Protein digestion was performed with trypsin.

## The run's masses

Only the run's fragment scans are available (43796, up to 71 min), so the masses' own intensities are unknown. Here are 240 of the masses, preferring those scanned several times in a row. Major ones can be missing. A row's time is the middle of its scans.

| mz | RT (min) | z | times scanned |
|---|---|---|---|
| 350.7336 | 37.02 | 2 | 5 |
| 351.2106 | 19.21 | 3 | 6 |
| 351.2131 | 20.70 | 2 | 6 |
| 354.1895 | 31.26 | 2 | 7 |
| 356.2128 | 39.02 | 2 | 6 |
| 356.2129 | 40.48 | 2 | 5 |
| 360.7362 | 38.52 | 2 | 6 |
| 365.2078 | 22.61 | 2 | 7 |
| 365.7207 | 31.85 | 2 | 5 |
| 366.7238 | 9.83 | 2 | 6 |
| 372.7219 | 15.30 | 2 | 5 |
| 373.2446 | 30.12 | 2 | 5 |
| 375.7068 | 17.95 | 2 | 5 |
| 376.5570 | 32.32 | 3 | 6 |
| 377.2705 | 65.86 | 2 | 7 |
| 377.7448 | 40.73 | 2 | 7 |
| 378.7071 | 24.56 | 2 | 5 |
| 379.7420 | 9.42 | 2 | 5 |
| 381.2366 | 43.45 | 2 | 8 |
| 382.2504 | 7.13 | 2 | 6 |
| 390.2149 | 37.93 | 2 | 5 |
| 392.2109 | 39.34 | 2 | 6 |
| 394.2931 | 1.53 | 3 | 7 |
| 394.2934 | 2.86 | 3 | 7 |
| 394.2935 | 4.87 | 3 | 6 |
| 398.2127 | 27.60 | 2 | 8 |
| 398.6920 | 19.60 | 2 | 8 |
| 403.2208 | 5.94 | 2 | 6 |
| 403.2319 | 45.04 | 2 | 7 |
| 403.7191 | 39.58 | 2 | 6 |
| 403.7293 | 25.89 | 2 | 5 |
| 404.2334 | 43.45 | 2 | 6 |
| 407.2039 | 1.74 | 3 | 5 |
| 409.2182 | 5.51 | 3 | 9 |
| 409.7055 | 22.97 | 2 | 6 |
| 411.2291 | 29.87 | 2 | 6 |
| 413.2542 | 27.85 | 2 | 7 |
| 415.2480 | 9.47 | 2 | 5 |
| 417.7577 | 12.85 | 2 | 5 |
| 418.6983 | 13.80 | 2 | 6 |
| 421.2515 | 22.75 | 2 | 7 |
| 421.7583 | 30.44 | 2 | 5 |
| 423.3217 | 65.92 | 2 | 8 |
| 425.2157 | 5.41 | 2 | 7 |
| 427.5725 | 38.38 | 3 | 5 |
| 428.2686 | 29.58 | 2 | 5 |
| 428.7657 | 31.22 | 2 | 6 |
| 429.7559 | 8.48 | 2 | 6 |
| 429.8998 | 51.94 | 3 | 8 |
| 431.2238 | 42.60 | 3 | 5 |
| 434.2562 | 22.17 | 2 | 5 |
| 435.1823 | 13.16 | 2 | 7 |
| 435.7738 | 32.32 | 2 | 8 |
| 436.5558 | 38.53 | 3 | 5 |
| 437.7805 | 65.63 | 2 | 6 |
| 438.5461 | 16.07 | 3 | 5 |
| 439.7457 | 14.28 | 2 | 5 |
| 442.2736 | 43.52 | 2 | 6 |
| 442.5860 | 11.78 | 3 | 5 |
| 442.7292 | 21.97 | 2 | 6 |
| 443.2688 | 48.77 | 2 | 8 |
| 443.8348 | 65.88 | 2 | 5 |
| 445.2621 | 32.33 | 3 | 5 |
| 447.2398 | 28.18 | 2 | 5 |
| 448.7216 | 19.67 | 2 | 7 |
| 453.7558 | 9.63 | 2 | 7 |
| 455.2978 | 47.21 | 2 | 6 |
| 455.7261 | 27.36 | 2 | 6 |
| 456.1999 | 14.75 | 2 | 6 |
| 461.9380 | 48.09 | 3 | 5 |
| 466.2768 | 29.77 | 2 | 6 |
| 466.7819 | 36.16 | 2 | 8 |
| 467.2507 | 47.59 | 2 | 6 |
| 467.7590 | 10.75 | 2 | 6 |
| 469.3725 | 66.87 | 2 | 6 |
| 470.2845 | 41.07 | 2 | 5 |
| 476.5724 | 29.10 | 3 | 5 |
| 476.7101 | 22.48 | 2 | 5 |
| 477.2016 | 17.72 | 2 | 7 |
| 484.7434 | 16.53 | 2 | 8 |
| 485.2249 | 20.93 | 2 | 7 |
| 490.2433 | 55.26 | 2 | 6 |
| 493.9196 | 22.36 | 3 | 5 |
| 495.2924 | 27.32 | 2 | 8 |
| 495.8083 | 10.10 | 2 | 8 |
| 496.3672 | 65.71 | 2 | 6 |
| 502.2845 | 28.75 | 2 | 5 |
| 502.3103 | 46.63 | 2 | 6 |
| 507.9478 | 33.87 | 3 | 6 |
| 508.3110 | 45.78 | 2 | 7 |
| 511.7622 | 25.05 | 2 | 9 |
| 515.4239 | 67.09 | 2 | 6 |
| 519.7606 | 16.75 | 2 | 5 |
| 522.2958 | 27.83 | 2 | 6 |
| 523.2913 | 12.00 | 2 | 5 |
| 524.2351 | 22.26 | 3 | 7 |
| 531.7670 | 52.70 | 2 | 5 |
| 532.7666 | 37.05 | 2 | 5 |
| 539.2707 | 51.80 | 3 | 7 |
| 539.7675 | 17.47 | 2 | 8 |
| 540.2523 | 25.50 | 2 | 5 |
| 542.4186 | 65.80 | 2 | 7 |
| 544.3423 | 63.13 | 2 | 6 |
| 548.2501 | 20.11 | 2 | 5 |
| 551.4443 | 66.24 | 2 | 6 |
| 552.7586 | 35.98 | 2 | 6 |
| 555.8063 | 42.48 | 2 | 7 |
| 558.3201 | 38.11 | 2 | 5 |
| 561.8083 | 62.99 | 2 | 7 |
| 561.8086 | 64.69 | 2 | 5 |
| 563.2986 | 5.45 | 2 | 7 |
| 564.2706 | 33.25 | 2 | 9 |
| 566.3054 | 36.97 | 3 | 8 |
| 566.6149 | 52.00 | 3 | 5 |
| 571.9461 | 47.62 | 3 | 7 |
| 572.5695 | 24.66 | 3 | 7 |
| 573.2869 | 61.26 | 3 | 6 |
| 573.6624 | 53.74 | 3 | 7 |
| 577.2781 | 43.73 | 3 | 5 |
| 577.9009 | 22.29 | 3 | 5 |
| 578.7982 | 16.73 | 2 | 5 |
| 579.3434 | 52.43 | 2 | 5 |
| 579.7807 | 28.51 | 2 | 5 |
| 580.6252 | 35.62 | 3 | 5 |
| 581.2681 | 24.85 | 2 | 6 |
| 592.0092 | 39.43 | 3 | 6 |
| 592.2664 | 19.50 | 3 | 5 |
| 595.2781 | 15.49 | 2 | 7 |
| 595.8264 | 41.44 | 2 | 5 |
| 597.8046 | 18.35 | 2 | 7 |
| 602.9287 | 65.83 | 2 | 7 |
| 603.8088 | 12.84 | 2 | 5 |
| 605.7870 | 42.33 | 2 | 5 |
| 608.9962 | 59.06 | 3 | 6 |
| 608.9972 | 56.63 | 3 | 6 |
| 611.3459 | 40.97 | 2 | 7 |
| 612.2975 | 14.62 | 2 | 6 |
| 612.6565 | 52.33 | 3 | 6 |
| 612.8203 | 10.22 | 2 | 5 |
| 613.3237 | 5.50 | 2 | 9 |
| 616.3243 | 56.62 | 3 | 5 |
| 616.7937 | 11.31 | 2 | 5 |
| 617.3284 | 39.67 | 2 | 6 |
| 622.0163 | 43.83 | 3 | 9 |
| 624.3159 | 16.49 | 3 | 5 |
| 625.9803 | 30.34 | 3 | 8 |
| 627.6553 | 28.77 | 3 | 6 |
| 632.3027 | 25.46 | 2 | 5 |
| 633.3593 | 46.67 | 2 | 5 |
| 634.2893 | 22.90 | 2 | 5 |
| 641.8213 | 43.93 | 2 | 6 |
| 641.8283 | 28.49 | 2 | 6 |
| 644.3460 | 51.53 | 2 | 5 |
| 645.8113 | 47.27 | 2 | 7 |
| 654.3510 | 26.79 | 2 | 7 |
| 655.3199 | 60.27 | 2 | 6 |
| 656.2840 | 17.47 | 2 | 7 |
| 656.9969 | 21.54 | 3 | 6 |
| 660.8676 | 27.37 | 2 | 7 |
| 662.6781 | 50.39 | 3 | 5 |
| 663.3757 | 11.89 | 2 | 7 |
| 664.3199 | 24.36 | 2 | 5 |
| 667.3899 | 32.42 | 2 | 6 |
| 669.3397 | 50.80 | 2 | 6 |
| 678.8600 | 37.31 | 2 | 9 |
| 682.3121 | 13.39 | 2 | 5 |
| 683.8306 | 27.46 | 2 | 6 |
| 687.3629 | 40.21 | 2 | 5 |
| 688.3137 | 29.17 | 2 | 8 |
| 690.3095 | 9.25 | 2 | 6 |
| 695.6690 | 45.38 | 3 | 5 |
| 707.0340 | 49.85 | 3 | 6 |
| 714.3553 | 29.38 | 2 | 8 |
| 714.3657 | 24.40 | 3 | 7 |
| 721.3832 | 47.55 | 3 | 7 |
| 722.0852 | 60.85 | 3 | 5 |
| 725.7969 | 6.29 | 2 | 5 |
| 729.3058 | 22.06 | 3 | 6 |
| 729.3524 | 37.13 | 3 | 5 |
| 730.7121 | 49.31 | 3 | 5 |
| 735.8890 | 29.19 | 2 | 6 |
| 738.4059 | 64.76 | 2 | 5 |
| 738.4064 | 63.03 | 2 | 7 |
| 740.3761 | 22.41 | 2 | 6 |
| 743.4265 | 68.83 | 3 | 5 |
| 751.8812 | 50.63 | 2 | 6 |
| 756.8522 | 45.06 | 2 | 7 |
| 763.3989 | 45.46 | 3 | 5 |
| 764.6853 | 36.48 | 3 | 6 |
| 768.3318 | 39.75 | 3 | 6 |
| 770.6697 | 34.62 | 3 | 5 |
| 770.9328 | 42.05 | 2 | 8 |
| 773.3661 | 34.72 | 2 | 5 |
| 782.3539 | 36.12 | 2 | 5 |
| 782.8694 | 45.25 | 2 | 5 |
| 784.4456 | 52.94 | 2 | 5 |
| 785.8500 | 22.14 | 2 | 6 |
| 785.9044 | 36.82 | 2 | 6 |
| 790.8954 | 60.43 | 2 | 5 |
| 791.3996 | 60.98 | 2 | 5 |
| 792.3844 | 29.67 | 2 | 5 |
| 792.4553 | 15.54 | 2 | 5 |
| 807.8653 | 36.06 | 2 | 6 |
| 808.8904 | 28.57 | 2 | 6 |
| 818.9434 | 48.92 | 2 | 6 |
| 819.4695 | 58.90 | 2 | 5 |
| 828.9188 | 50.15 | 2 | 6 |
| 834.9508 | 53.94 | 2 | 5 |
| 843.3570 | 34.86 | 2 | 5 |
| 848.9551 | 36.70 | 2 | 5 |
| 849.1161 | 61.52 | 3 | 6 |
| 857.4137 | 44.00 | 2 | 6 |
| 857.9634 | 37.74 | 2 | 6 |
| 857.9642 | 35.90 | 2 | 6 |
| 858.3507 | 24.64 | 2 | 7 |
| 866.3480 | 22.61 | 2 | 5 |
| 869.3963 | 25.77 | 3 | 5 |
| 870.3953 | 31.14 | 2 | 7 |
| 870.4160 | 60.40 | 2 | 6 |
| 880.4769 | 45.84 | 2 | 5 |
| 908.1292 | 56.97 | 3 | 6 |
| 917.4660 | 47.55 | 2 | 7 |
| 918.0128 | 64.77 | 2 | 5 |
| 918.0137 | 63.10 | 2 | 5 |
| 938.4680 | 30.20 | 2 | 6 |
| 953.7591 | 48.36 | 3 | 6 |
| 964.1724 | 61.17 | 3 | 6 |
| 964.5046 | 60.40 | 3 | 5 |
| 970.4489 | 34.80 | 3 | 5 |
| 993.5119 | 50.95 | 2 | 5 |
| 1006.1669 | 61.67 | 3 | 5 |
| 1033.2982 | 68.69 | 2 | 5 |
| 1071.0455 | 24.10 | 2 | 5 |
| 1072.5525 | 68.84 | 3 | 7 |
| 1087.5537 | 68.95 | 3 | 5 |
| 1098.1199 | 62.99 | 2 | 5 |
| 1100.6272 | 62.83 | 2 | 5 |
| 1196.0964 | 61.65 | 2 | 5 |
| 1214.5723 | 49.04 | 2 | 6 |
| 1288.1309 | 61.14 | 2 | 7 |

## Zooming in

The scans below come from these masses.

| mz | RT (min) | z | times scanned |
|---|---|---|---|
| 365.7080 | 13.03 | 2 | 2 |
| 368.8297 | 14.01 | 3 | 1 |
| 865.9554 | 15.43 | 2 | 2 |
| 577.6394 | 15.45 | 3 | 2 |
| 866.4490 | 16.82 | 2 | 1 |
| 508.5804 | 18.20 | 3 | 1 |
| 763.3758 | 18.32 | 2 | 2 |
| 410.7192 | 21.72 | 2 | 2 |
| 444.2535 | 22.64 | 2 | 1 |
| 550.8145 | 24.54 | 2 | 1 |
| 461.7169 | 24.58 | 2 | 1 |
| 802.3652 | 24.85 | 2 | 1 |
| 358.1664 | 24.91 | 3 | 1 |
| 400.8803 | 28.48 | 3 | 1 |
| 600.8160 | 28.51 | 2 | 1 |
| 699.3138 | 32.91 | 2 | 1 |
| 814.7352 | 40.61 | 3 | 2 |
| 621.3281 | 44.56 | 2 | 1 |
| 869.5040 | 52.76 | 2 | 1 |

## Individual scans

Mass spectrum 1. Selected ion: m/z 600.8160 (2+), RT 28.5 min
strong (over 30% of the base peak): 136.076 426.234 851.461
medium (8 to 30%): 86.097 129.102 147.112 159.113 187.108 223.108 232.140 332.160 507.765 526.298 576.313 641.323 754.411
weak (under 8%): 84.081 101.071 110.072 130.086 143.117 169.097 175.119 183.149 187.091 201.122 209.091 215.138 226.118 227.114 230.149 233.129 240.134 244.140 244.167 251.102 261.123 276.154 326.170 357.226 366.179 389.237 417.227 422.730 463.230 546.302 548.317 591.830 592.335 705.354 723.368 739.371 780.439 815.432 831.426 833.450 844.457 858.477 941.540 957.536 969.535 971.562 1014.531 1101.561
Top candidate: VSYPIDHIEK
Reliability: secure
Matched peaks:
m/z 136.076: immonium Y
m/z 851.461: y7
m/z 426.234: y7++
m/z 129.102: y1-H2O
m/z 507.765: y8++
m/z 187.108: b2
m/z 332.160: b3-H2O
m/z 159.113: a2
m/z 86.097: immonium L/I
m/z 147.112: y1
m/z 576.313: PIDHI internal
m/z 641.323: y5
m/z 223.108: SY-CO internal
m/z 754.411: y6
m/z 526.298: y4
m/z 84.081: immonium K-NH3
m/z 1014.531: y8
m/z 1101.561: y9
m/z 110.072: immonium H
m/z 705.354: PIDHIE internal
m/z 463.230: PIDH internal
m/z 130.086: y1-NH3
m/z 833.450: y7-H2O
m/z 276.154: y2
m/z 233.129: YP-CO internal
m/z 251.102: SY internal
m/z 366.179: IDH internal
m/z 261.123: YP internal
m/z 417.227: y7-H2O++
m/z 389.237: y3
m/z 326.170: PID internal
m/z 169.097: b2-H2O
Apparently also in the isolation window: SRLPVSLSEGR (2+, m/z 600.84): y1 175.119, y2 232.140, b2 244.140, b3 357.226, y8 844.457, y9 957.536, b9 969.535

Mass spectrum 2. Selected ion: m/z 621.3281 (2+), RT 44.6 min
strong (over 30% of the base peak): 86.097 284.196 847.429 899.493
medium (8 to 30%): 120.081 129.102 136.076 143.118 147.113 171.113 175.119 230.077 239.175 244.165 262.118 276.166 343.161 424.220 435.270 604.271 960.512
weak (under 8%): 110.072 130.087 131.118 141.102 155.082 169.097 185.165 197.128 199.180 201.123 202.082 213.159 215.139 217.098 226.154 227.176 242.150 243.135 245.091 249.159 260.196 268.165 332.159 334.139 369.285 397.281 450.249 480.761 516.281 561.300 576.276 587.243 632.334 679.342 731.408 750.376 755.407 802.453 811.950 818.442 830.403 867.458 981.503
Top candidate: NDIPGIAGIDTR
Reliability: secure
Matched peaks:
m/z 86.097: immonium L/I
m/z 899.493: y9
m/z 230.077: b2
m/z 343.161: b3
m/z 276.166: y2
m/z 175.119: y1
m/z 242.150: GIA internal
m/z 450.249: y9++
m/z 632.334: y6
m/z 202.082: a2
m/z 561.300: y5
m/z 268.165: IPG internal

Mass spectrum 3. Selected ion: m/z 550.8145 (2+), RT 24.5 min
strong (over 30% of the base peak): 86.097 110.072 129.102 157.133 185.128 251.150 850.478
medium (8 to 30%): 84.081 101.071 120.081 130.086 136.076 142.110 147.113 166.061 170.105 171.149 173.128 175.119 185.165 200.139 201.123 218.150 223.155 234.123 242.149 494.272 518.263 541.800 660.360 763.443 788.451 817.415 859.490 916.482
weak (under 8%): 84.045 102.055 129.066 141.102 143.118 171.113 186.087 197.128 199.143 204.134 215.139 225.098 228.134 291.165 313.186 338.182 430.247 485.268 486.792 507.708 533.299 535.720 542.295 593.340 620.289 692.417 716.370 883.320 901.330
Top candidate: LHSAVIAYAR
Reliability: probable
Matched peaks:
m/z 86.097: immonium L/I
m/z 251.150: b2
m/z 850.478: y8
m/z 110.072: immonium H
m/z 136.076: immonium Y
m/z 175.119: y1
m/z 494.272: y9++
m/z 223.155: a2
m/z 763.443: y7
m/z 485.268: y9-H2O++
m/z 542.295: precursor-NH3++
m/z 593.340: y5
m/z 338.182: b3

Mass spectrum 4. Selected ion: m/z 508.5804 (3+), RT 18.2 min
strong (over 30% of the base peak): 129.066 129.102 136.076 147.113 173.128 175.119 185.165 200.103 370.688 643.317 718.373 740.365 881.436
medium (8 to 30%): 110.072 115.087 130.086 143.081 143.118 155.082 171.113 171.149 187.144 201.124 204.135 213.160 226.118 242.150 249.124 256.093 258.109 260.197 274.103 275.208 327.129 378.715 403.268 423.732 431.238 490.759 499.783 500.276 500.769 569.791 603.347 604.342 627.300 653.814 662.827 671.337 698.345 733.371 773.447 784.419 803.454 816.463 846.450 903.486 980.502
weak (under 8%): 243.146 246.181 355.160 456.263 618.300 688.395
Top candidate: GAAADGTVYDAEGAKK
Reliability: secure
Matched peaks:
m/z 129.102: y1-H2O
m/z 881.436: y8
m/z 129.066: b2
m/z 147.113: y1
m/z 200.103: b3
m/z 718.373: y7
m/z 136.076: immonium Y
m/z 627.300: y12++
m/z 662.827: y13++
m/z 130.086: y1-NH3
m/z 980.502: y9
m/z 569.791: y11++
m/z 490.759: y9++
m/z 274.103: DGT internal
m/z 403.268: y4
m/z 275.208: y2
m/z 603.347: y6
m/z 698.345: y14++
m/z 258.109: AAD internal
m/z 256.093: DGT-H2O internal
m/z 653.814: y13-H2O++
m/z 618.300: y12-H2O++

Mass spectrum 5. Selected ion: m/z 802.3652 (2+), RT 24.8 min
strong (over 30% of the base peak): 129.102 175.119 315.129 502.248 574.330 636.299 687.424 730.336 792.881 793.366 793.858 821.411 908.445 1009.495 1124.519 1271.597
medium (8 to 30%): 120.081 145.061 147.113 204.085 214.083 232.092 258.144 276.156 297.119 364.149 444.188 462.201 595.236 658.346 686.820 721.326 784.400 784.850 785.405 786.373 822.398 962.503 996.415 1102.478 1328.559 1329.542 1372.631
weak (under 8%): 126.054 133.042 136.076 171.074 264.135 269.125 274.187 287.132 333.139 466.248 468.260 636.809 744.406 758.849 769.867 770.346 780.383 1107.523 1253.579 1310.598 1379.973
Top candidate: SGSTFDTSYRPEEK
Reliability: secure
Matched peaks:
m/z 1124.519: y9
m/z 1009.495: y8
m/z 129.102: y1-H2O
m/z 315.129: b4-H2O
m/z 793.366: precursor-H2O++
m/z 1271.597: y10
m/z 636.299: y10++
m/z 502.248: y4
m/z 908.445: y7
m/z 793.858: precursor-NH3++
m/z 730.336: y12++
m/z 821.411: y6
m/z 147.113: y1
m/z 120.081: immonium F
m/z 276.156: y2
m/z 1102.478: b10
m/z 686.820: y11++
m/z 258.144: y2-H2O
m/z 658.346: y5
m/z 232.092: b3
m/z 721.326: y12-H2O++
m/z 1372.631: y11
m/z 595.236: b6
m/z 1328.559: b12
m/z 214.083: b3-H2O
m/z 462.201: b5-H2O
m/z 145.061: b2
m/z 364.149: TFD internal
m/z 758.849: y13++
m/z 333.139: b4
m/z 1253.579: y10-H2O
m/z 136.076: immonium Y

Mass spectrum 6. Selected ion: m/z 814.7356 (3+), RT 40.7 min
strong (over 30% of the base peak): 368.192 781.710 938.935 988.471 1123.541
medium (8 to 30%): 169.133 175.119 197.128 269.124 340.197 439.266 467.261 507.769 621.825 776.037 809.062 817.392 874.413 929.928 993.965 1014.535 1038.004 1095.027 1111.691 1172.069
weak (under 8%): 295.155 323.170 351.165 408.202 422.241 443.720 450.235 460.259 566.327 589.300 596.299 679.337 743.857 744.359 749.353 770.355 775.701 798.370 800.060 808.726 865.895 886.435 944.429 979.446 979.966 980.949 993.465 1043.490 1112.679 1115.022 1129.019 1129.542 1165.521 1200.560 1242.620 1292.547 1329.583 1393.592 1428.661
Top candidate: VPGNVVENFEDIDKAPEERER
Reliability: secure
Matched peaks:
m/z 781.710: y20+++
m/z 988.471: y16++
m/z 1123.541: y19++
m/z 938.935: y15++
m/z 368.192: b4
m/z 507.769: y8++
m/z 621.825: y10++
m/z 1038.004: y17++
m/z 269.124: PGN internal
m/z 467.261: b5
m/z 874.413: y14++
m/z 340.197: a4
m/z 1172.069: y20++
m/z 1095.027: y18++
m/z 169.133: a2
m/z 1014.535: y8
m/z 439.266: a5
m/z 809.062: precursor-NH3+++
m/z 929.928: y15-H2O++
m/z 817.392: y13++
m/z 197.128: b2
m/z 175.119: y1
m/z 450.235: b5-NH3
m/z 679.337: y11++
m/z 1115.022: y19-NH3++
m/z 351.165: b4-NH3
m/z 744.359: y12++ isotope
m/z 408.202: y6++
m/z 596.299: PGNVVE internal
m/z 1200.560: b11
m/z 589.300: y4
m/z 566.327: b6
m/z 886.435: y7
m/z 798.370: y6-NH3
m/z 443.720: y7++
m/z 743.857: y12++
m/z 808.726: precursor-H2O+++
m/z 460.259: y3
m/z 1428.661: b13
m/z 865.895: y14-NH3++
m/z 295.155: y4++

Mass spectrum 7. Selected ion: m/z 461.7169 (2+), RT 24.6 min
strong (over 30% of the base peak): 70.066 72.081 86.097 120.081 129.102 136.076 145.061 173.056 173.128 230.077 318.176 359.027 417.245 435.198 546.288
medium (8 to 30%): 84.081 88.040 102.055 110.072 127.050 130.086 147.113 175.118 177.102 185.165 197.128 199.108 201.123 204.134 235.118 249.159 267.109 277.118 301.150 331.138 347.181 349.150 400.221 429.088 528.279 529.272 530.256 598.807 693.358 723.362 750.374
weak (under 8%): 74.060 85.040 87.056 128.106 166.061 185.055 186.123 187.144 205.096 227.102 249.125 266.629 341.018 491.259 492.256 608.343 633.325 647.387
Top candidate: DGGFEVNGK
Reliability: secure
Matched peaks:
m/z 120.081: immonium F
m/z 546.288: y5
m/z 72.081: immonium V
m/z 173.056: b2
m/z 417.245: y4
m/z 129.102: y1-H2O
m/z 230.077: b3
m/z 145.061: a2
m/z 318.176: y3
m/z 147.113: y1
m/z 84.081: immonium K-NH3
m/z 88.040: a1
m/z 204.134: y2
m/z 177.102: GF-CO internal
m/z 528.279: y5-H2O
m/z 693.358: y6
m/z 750.374: y7
m/z 102.055: immonium E
m/z 301.150: y3-NH3
m/z 130.086: y1-NH3
m/z 277.118: FE internal
m/z 400.221: y4-NH3
m/z 347.181: y6++
m/z 205.096: GF internal
m/z 249.125: FE-CO internal
m/z 186.123: y2-H2O
m/z 87.056: immonium N

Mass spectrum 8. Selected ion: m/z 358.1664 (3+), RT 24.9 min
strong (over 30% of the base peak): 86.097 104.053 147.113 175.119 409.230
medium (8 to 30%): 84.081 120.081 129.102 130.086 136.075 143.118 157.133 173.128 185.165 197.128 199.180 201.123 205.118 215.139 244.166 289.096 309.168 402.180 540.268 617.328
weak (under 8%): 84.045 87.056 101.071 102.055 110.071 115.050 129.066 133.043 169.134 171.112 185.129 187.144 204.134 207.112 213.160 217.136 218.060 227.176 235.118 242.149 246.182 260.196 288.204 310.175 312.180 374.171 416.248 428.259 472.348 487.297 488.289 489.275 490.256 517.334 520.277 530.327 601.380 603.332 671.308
Top candidate: C[Carbamidomethyl]GALMMPHR
Reliability: secure
Matched peaks:
m/z 86.097: immonium L/I
m/z 409.230: y3
m/z 104.053: immonium M
m/z 175.119: y1
m/z 289.096: b3
m/z 205.118: y3++
m/z 402.180: b4
m/z 540.268: y4
m/z 133.043: a1
m/z 312.180: y2
m/z 110.071: immonium H
m/z 671.308: y5
m/z 218.060: b2
m/z 242.149: GAL internal

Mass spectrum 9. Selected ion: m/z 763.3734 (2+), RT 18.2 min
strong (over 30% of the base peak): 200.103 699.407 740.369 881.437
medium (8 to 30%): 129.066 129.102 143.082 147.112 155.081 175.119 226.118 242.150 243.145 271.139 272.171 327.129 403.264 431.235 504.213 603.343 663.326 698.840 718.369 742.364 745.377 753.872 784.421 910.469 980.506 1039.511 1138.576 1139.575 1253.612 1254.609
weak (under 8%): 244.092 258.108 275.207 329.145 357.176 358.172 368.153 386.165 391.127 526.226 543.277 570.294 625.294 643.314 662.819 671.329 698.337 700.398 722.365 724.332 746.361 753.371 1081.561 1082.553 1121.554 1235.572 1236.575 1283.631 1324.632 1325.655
Top candidate: GAAADGTVYDAEGAKK selected as M+2
Reliability: secure
Matched peaks:
m/z 200.103: b3
m/z 881.437: y8
m/z 1254.609: y12 isotope
m/z 1139.575: y11 isotope
m/z 129.102: y1-H2O
m/z 129.066: b2
m/z 1138.576: y11
m/z 1253.612: y12
m/z 980.506: y9
m/z 271.139: b4
m/z 603.343: y6
m/z 753.872: precursor-H2O++ isotope
m/z 403.264: y4
m/z 718.369: y7
m/z 663.326: y13++ isotope
m/z 698.840: y14++ isotope
m/z 243.145: a4
m/z 147.112: y1
m/z 143.082: AA internal
m/z 753.371: precursor-H2O++
m/z 258.108: AAD internal
m/z 244.092: ADG internal
m/z 275.207: y2
m/z 625.294: b8-H2O
m/z 386.165: b5
m/z 1324.632: y13
m/z 526.226: b7-H2O
m/z 698.337: y14++
m/z 643.314: b8
m/z 358.172: a5
m/z 662.819: y13++
m/z 1236.575: y12-NH3
m/z 1235.572: y12-H2O
m/z 1081.561: y10
m/z 368.153: b5-H2O
m/z 329.145: AAAD internal
m/z 1121.554: y11-NH3

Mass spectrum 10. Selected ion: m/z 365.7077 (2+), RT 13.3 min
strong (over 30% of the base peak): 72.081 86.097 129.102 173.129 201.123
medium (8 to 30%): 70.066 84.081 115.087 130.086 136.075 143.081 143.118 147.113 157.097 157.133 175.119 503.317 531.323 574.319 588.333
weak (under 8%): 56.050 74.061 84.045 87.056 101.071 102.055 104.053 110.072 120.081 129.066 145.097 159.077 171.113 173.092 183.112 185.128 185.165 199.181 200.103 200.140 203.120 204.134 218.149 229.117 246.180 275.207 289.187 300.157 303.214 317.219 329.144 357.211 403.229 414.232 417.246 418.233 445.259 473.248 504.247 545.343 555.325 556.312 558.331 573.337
Top candidate: AAGIEAAK
Reliability: probable
Matched peaks:
m/z 129.102: y1-H2O
m/z 86.097: immonium L/I
m/z 201.123: y2-NH3
m/z 115.087: a2
m/z 84.081: immonium K-NH3
m/z 147.113: y1
m/z 143.081: b2
m/z 588.333: y6
m/z 130.086: y1-NH3
m/z 418.233: y4
m/z 102.055: immonium E
m/z 218.149: y2
m/z 200.103: b3
m/z 84.045: immonium E-H2O
m/z 289.187: y3
m/z 200.140: y2-H2O
m/z 300.157: GIE internal

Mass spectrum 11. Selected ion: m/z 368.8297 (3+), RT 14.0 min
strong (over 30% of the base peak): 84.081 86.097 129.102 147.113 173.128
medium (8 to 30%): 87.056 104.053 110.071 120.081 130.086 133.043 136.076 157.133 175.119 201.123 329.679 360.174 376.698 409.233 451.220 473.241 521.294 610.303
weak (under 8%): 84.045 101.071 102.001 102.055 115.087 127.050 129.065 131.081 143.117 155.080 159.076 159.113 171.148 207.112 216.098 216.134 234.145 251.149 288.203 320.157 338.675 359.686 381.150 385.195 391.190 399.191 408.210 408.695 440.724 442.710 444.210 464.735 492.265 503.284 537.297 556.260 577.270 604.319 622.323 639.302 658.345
Top candidate: C[Carbamidomethyl]GALM[Oxidation]M[Oxidation]PHR
Reliability: secure
Matched peaks:
m/z 86.097: immonium L/I
m/z 175.119: y1
m/z 409.233: y3
m/z 110.071: immonium H
m/z 104.053: immonium M
m/z 133.043: a1
m/z 376.698: y6-CH4SO++
m/z 639.302: y5-CH4SO
m/z 408.695: y6++
m/z 444.210: y7++
m/z 492.265: y4-CH4SO
m/z 556.260: y4

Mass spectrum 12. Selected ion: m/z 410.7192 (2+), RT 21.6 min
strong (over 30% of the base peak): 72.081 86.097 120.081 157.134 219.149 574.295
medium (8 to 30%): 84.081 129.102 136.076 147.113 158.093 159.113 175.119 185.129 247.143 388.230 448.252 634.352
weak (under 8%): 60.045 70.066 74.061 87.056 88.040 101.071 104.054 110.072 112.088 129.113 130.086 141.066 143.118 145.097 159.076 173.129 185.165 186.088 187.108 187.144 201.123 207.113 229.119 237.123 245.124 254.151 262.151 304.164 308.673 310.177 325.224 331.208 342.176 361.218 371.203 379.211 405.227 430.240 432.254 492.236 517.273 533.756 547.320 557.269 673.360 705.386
Top candidate: FVGEGGVR
Reliability: secure
Matched peaks:
m/z 120.081: immonium F
m/z 219.149: a2
m/z 574.295: y6
m/z 72.081: immonium V
m/z 388.230: y4
m/z 175.119: y1
m/z 247.143: b2
m/z 158.093: y1-NH3
m/z 673.360: y7
m/z 331.208: y3
m/z 517.273: y5
m/z 371.203: y4-NH3
m/z 557.269: y6-NH3
m/z 112.088: immonium R-NH3
m/z 304.164: b3
m/z 129.113: immonium R

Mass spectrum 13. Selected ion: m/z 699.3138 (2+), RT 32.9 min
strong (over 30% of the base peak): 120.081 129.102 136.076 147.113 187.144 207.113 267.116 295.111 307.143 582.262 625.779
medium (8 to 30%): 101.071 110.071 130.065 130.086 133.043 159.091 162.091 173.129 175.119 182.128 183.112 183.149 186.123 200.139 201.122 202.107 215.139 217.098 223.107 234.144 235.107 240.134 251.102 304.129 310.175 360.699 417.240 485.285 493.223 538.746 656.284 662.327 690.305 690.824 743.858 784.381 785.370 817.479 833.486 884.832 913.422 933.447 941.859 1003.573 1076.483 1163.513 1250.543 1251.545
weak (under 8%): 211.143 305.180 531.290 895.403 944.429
Top candidate: FSSYEKYWC[Carbamidomethyl]K
Reliability: secure
Matched peaks:
m/z 120.081: immonium F
m/z 129.102: y1-H2O
m/z 207.113: a2
m/z 136.076: immonium Y
m/z 147.113: y1
m/z 307.143: y2
m/z 582.262: y8++
m/z 625.779: y9++
m/z 656.284: y4
m/z 235.107: b2
m/z 1163.513: y8
m/z 304.129: b3-H2O
m/z 784.381: y5
m/z 913.422: y6
m/z 493.223: y3
m/z 130.086: y1-NH3
m/z 217.098: b2-H2O
m/z 1076.483: y7
m/z 223.107: SY-CO internal
m/z 159.091: immonium W
m/z 690.305: precursor-H2O++
m/z 133.043: immonium C(cam)
m/z 1251.545: y9 isotope
m/z 251.102: SY internal
m/z 538.746: y7++
m/z 1250.543: y9
m/z 895.403: y6-H2O

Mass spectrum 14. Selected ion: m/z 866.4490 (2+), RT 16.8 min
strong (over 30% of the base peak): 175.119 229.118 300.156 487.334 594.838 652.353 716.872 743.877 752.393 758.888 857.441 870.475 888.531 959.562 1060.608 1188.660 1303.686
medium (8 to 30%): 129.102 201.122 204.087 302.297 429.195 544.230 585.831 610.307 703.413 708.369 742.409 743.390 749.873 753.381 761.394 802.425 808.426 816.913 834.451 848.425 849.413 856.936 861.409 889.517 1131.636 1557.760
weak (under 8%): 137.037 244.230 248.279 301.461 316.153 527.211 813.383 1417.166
Top candidate: VEAEN[Deamidated]GATAGKTDLAKR
Reliability: secure
Matched peaks:
m/z 752.393: y15++
m/z 594.838: y12++
m/z 652.353: y13++
m/z 857.441: precursor-H2O++
m/z 175.119: y1
m/z 229.118: b2
m/z 1303.686: y13
m/z 888.531: y8
m/z 743.877: y15-NH3++
m/z 1060.608: y10
m/z 959.562: y9
m/z 716.872: y14++
m/z 1188.660: y12
m/z 487.334: y4
m/z 300.156: b3
m/z 703.413: y6
m/z 1557.760: b16
m/z 544.230: b5
m/z 743.390: y15-H2O++
m/z 708.369: y14-NH3++
m/z 1131.636: y11
m/z 429.195: b4
m/z 816.913: y16++
m/z 585.831: y12-H2O++
m/z 201.122: a2

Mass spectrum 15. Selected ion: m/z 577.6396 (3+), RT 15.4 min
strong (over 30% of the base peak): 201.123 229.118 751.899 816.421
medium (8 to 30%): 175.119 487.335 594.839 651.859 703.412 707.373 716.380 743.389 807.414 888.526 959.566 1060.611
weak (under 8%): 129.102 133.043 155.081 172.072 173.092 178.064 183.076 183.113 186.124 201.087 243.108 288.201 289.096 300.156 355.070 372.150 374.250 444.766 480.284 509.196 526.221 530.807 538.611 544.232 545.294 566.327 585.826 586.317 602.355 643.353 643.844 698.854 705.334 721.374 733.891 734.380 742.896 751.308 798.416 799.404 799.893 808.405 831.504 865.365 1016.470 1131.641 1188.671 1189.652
Relative to scan 14, the neutral mass is about 0.99 Da lighter. Shared peaks include scan 14's y4, y6, y8, y9, y10, y11, y12 and y12++. Moved by the same mass, divided by the ion's charge: that scan's y13++ to 651.859, y14++ to 716.380, y15++ to 751.899, y16++ to 816.421.
Top candidate: VEAENGATAGKTDLAKR
Reliability: secure
Matched peaks:
m/z 751.899: y15++
m/z 201.123: a2
m/z 229.118: b2
m/z 816.421: y16++
m/z 651.859: y13++
m/z 716.380: y14++
m/z 175.119: y1
m/z 807.414: y16-H2O++
m/z 888.526: y8
m/z 594.839: y12++
m/z 743.389: y15-NH3++
m/z 1060.611: y10
m/z 959.566: y9
m/z 487.335: y4
m/z 707.373: y14-H2O++
m/z 703.412: y6
m/z 300.156: b3
m/z 742.896: y15-H2O++
m/z 530.807: y10++
m/z 201.087: EA internal
m/z 566.327: y11++
m/z 173.092: AT internal
m/z 480.284: y9++
m/z 243.108: NGA internal
m/z 444.766: y8++
m/z 374.250: y3
m/z 155.081: AT-H2O internal
m/z 831.504: y7
m/z 1188.671: y12
m/z 372.150: AENG internal
m/z 183.076: EA-H2O internal
m/z 186.124: GK internal
m/z 172.072: NG internal
m/z 1131.641: y11

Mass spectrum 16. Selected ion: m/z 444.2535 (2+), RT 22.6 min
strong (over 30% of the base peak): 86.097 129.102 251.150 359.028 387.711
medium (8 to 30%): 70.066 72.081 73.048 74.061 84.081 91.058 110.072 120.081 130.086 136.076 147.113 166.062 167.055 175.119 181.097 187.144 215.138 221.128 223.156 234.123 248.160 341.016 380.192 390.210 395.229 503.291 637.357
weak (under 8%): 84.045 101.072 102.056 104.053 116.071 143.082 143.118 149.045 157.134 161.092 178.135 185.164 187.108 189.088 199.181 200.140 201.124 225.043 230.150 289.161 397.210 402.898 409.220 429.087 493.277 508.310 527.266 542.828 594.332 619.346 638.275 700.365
Top candidate: LHETLFK
Reliability: probable
Matched peaks:
m/z 86.097: immonium L/I
m/z 387.711: y6++
m/z 129.102: y1-H2O
m/z 251.150: b2
m/z 84.081: immonium K-NH3
m/z 147.113: y1
m/z 637.357: y5
m/z 110.072: immonium H
m/z 120.081: immonium F
m/z 130.086: y1-NH3
m/z 380.192: b3
m/z 74.061: immonium T
m/z 223.156: a2
m/z 84.045: immonium E-H2O
m/z 508.310: y4
m/z 102.056: immonium E
m/z 619.346: y5-H2O

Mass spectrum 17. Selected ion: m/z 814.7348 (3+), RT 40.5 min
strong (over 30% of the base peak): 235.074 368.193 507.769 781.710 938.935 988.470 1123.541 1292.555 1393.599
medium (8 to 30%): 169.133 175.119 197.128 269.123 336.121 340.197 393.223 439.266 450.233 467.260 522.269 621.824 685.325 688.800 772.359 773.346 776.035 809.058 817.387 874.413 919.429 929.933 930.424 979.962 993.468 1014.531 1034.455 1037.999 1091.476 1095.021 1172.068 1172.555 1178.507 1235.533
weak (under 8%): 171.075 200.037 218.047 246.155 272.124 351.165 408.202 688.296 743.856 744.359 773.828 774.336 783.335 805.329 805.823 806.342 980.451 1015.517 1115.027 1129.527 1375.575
The same precursor as scan 6 and at about the same time. Recurring here: that scan's y14++, y15++, y16++, y17++, y18++, y19++, y20++ and y20+++.
Top candidate: VPGNVVENFEDIDKAPEERER
Reliability: secure
Matched peaks:
m/z 781.710: y20+++
m/z 988.470: y16++
m/z 938.935: y15++
m/z 1123.541: y19++
m/z 368.193: b4
m/z 507.769: y8++
m/z 874.413: y14++
m/z 269.123: PGN internal
m/z 621.824: y10++
m/z 467.260: b5
m/z 1037.999: y17++
m/z 340.197: a4
m/z 175.119: y1
m/z 1172.068: y20++
m/z 439.266: a5
m/z 930.424: y15-NH3++
m/z 169.133: a2
m/z 809.058: precursor-NH3+++
m/z 1095.021: y18++
m/z 1014.531: y8
m/z 817.387: y13++
m/z 450.233: b5-NH3
m/z 979.962: y16-NH3++
m/z 197.128: b2
m/z 929.933: y15-H2O++
m/z 744.359: y12++ isotope
m/z 1115.027: y19-NH3++
m/z 351.165: b4-NH3
m/z 743.856: y12++
m/z 408.202: y6++
Apparently also in the isolation window: SM[Oxidation]TGGSGDFSYEFAR (2+, m/z 814.34): b2 235.074, y2 246.155, b3 336.121, y3 393.223, y4 522.269, y5 685.325, y6 772.359, y7 919.429, y8 1034.455, y9 1091.476, y10 1178.507, y11 1235.533, y12 1292.555, y13 1393.599

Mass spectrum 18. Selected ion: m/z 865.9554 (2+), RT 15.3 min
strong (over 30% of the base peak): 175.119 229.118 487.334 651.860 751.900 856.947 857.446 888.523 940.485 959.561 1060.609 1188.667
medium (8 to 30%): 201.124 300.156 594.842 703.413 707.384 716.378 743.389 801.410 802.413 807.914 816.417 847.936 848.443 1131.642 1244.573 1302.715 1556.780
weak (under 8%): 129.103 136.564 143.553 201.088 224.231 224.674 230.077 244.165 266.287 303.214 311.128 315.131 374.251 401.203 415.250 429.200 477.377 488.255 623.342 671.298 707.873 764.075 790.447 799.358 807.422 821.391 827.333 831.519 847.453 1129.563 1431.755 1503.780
The same neutral mass as scan 15, in a different charge state and at about the same time. Shared peaks include scan 15's y10, y11, y12, y12++, y13++, y14++, y15++ and y16++.
Top candidate: VEAENGATAGKTDLAKR
Reliability: secure
Matched peaks:
m/z 857.446: precursor-NH3++
m/z 751.900: y15++
m/z 1060.609: y10
m/z 856.947: precursor-H2O++
m/z 888.523: y8
m/z 175.119: y1
m/z 487.334: y4
m/z 651.860: y13++
m/z 959.561: y9
m/z 1188.667: y12
m/z 229.118: b2
m/z 1302.715: y13
m/z 703.413: y6
m/z 816.417: y16++
m/z 1131.642: y11
m/z 716.378: y14++
m/z 743.389: y15-NH3++
m/z 300.156: b3
m/z 1244.573: b13
m/z 201.124: a2
m/z 594.842: y12++
m/z 1556.780: b16
m/z 807.914: y16-NH3++
m/z 201.088: EA internal
m/z 1431.755: y14
m/z 807.422: y16-H2O++
m/z 429.200: b4
m/z 315.131: AEN internal
m/z 303.214: y2
m/z 374.251: y3
m/z 401.203: a4
m/z 707.873: y14-NH3++
m/z 671.298: b7

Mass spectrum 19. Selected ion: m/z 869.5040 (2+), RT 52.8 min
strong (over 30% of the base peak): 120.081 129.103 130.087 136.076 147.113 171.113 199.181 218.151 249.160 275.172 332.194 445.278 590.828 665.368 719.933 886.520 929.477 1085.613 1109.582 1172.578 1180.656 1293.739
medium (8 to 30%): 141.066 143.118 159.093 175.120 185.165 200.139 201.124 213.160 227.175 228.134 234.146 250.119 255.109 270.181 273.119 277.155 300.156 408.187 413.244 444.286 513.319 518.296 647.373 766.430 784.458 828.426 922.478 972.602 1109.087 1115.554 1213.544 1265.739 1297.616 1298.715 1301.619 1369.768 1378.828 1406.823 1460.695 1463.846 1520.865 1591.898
Top candidate: AVENPVRPFVAILGGAK
Reliability: secure
Matched peaks:
m/z 129.103: y1-H2O
m/z 332.194: y4
m/z 147.113: y1
m/z 445.278: y5
m/z 719.933: y14++
m/z 1180.656: b11
m/z 1293.739: b12
m/z 120.081: immonium F
m/z 218.151: y2
m/z 171.113: b2
m/z 130.087: y1-NH3
m/z 275.172: y3
m/z 590.828: b11++
m/z 199.181: IL-CO internal
m/z 1406.823: b13
m/z 143.118: a2
m/z 300.156: b3
m/z 1591.898: b16
m/z 766.430: b7
m/z 201.124: y2-NH3
m/z 1463.846: b14
m/z 227.175: IL internal
m/z 228.134: LGG internal
m/z 1520.865: b15
m/z 200.139: y2-H2O
m/z 784.458: y15++
m/z 972.602: y10
m/z 1265.739: a12
m/z 1378.828: a13
m/z 647.373: b12++

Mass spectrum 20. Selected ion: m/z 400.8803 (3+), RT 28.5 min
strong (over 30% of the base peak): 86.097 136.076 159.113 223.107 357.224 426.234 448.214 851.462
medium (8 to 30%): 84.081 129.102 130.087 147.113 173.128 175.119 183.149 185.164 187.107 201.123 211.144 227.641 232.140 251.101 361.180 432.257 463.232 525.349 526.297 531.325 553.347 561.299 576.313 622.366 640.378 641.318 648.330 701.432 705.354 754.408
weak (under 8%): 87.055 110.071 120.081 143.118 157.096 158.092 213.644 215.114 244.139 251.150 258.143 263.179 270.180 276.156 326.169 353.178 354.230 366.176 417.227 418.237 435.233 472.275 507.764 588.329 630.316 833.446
Same neutral mass as scan 1, at another charge and at about the same time. Shared peaks include scan 1's y1, y2, y4, y5, y6, y7, y7++ and y8++.
Top candidate: VSYPIDHIEK
Reliability: secure
Matched peaks:
m/z 86.097: immonium L/I
m/z 223.107: SY-CO internal
m/z 426.234: y7++
m/z 136.076: immonium Y
m/z 851.462: y7
m/z 159.113: a2
m/z 183.149: PI-CO internal
m/z 129.102: y1-H2O
m/z 641.318: y5
m/z 754.408: y6
m/z 147.113: y1
m/z 187.107: b2
m/z 576.313: PIDHI internal
m/z 705.354: PIDHIE internal
m/z 84.081: immonium K-NH3
m/z 463.232: PIDH internal
m/z 130.087: y1-NH3
m/z 526.297: y4
m/z 251.101: SY internal
m/z 211.144: PI internal
m/z 276.156: y2
m/z 366.176: IDH internal
m/z 110.071: immonium H
m/z 417.227: y7-H2O++
m/z 326.169: PID internal
m/z 507.764: y8++
m/z 258.143: y2-H2O
m/z 833.446: y7-H2O
m/z 251.150: HI internal
Apparently also in the isolation window: SRLPVSLSEGR (3+, m/z 400.89): y1 175.119, y2 232.140, b2 244.139, b3 357.224, y3 361.180, y4 448.214, b5 553.347, y5 561.299, b6 640.378, y6 648.330

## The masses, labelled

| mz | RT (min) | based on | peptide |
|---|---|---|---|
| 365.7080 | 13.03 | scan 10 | AAGIEAAK |
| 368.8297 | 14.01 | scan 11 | C[Carbamidomethyl]GALM[Oxidation]M[Oxidation]PHR |
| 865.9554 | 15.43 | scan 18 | VEAENGATAGKTDLAKR |
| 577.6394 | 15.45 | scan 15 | VEAENGATAGKTDLAKR |
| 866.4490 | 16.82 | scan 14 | VEAEN[Deamidated]GATAGKTDLAKR |
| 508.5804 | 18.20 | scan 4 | GAAADGTVYDAEGAKK |
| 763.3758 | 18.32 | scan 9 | GAAADGTVYDAEGAKK selected as M+2 |
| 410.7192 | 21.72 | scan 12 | FVGEGGVR |
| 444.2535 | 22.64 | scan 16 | LHETLFK |
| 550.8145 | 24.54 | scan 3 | LHSAVIAYAR |
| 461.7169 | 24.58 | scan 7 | DGGFEVNGK |
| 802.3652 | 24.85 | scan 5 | SGSTFDTSYRPEEK |
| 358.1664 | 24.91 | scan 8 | C[Carbamidomethyl]GALMMPHR |
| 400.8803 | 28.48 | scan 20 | VSYPIDHIEK |
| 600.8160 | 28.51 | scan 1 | VSYPIDHIEK |
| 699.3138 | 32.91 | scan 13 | FSSYEKYWC[Carbamidomethyl]K |
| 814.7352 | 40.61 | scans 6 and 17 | VPGNVVENFEDIDKAPEERER |
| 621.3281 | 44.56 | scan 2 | NDIPGIAGIDTR |
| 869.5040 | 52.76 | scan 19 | AVENPVRPFVAILGGAK |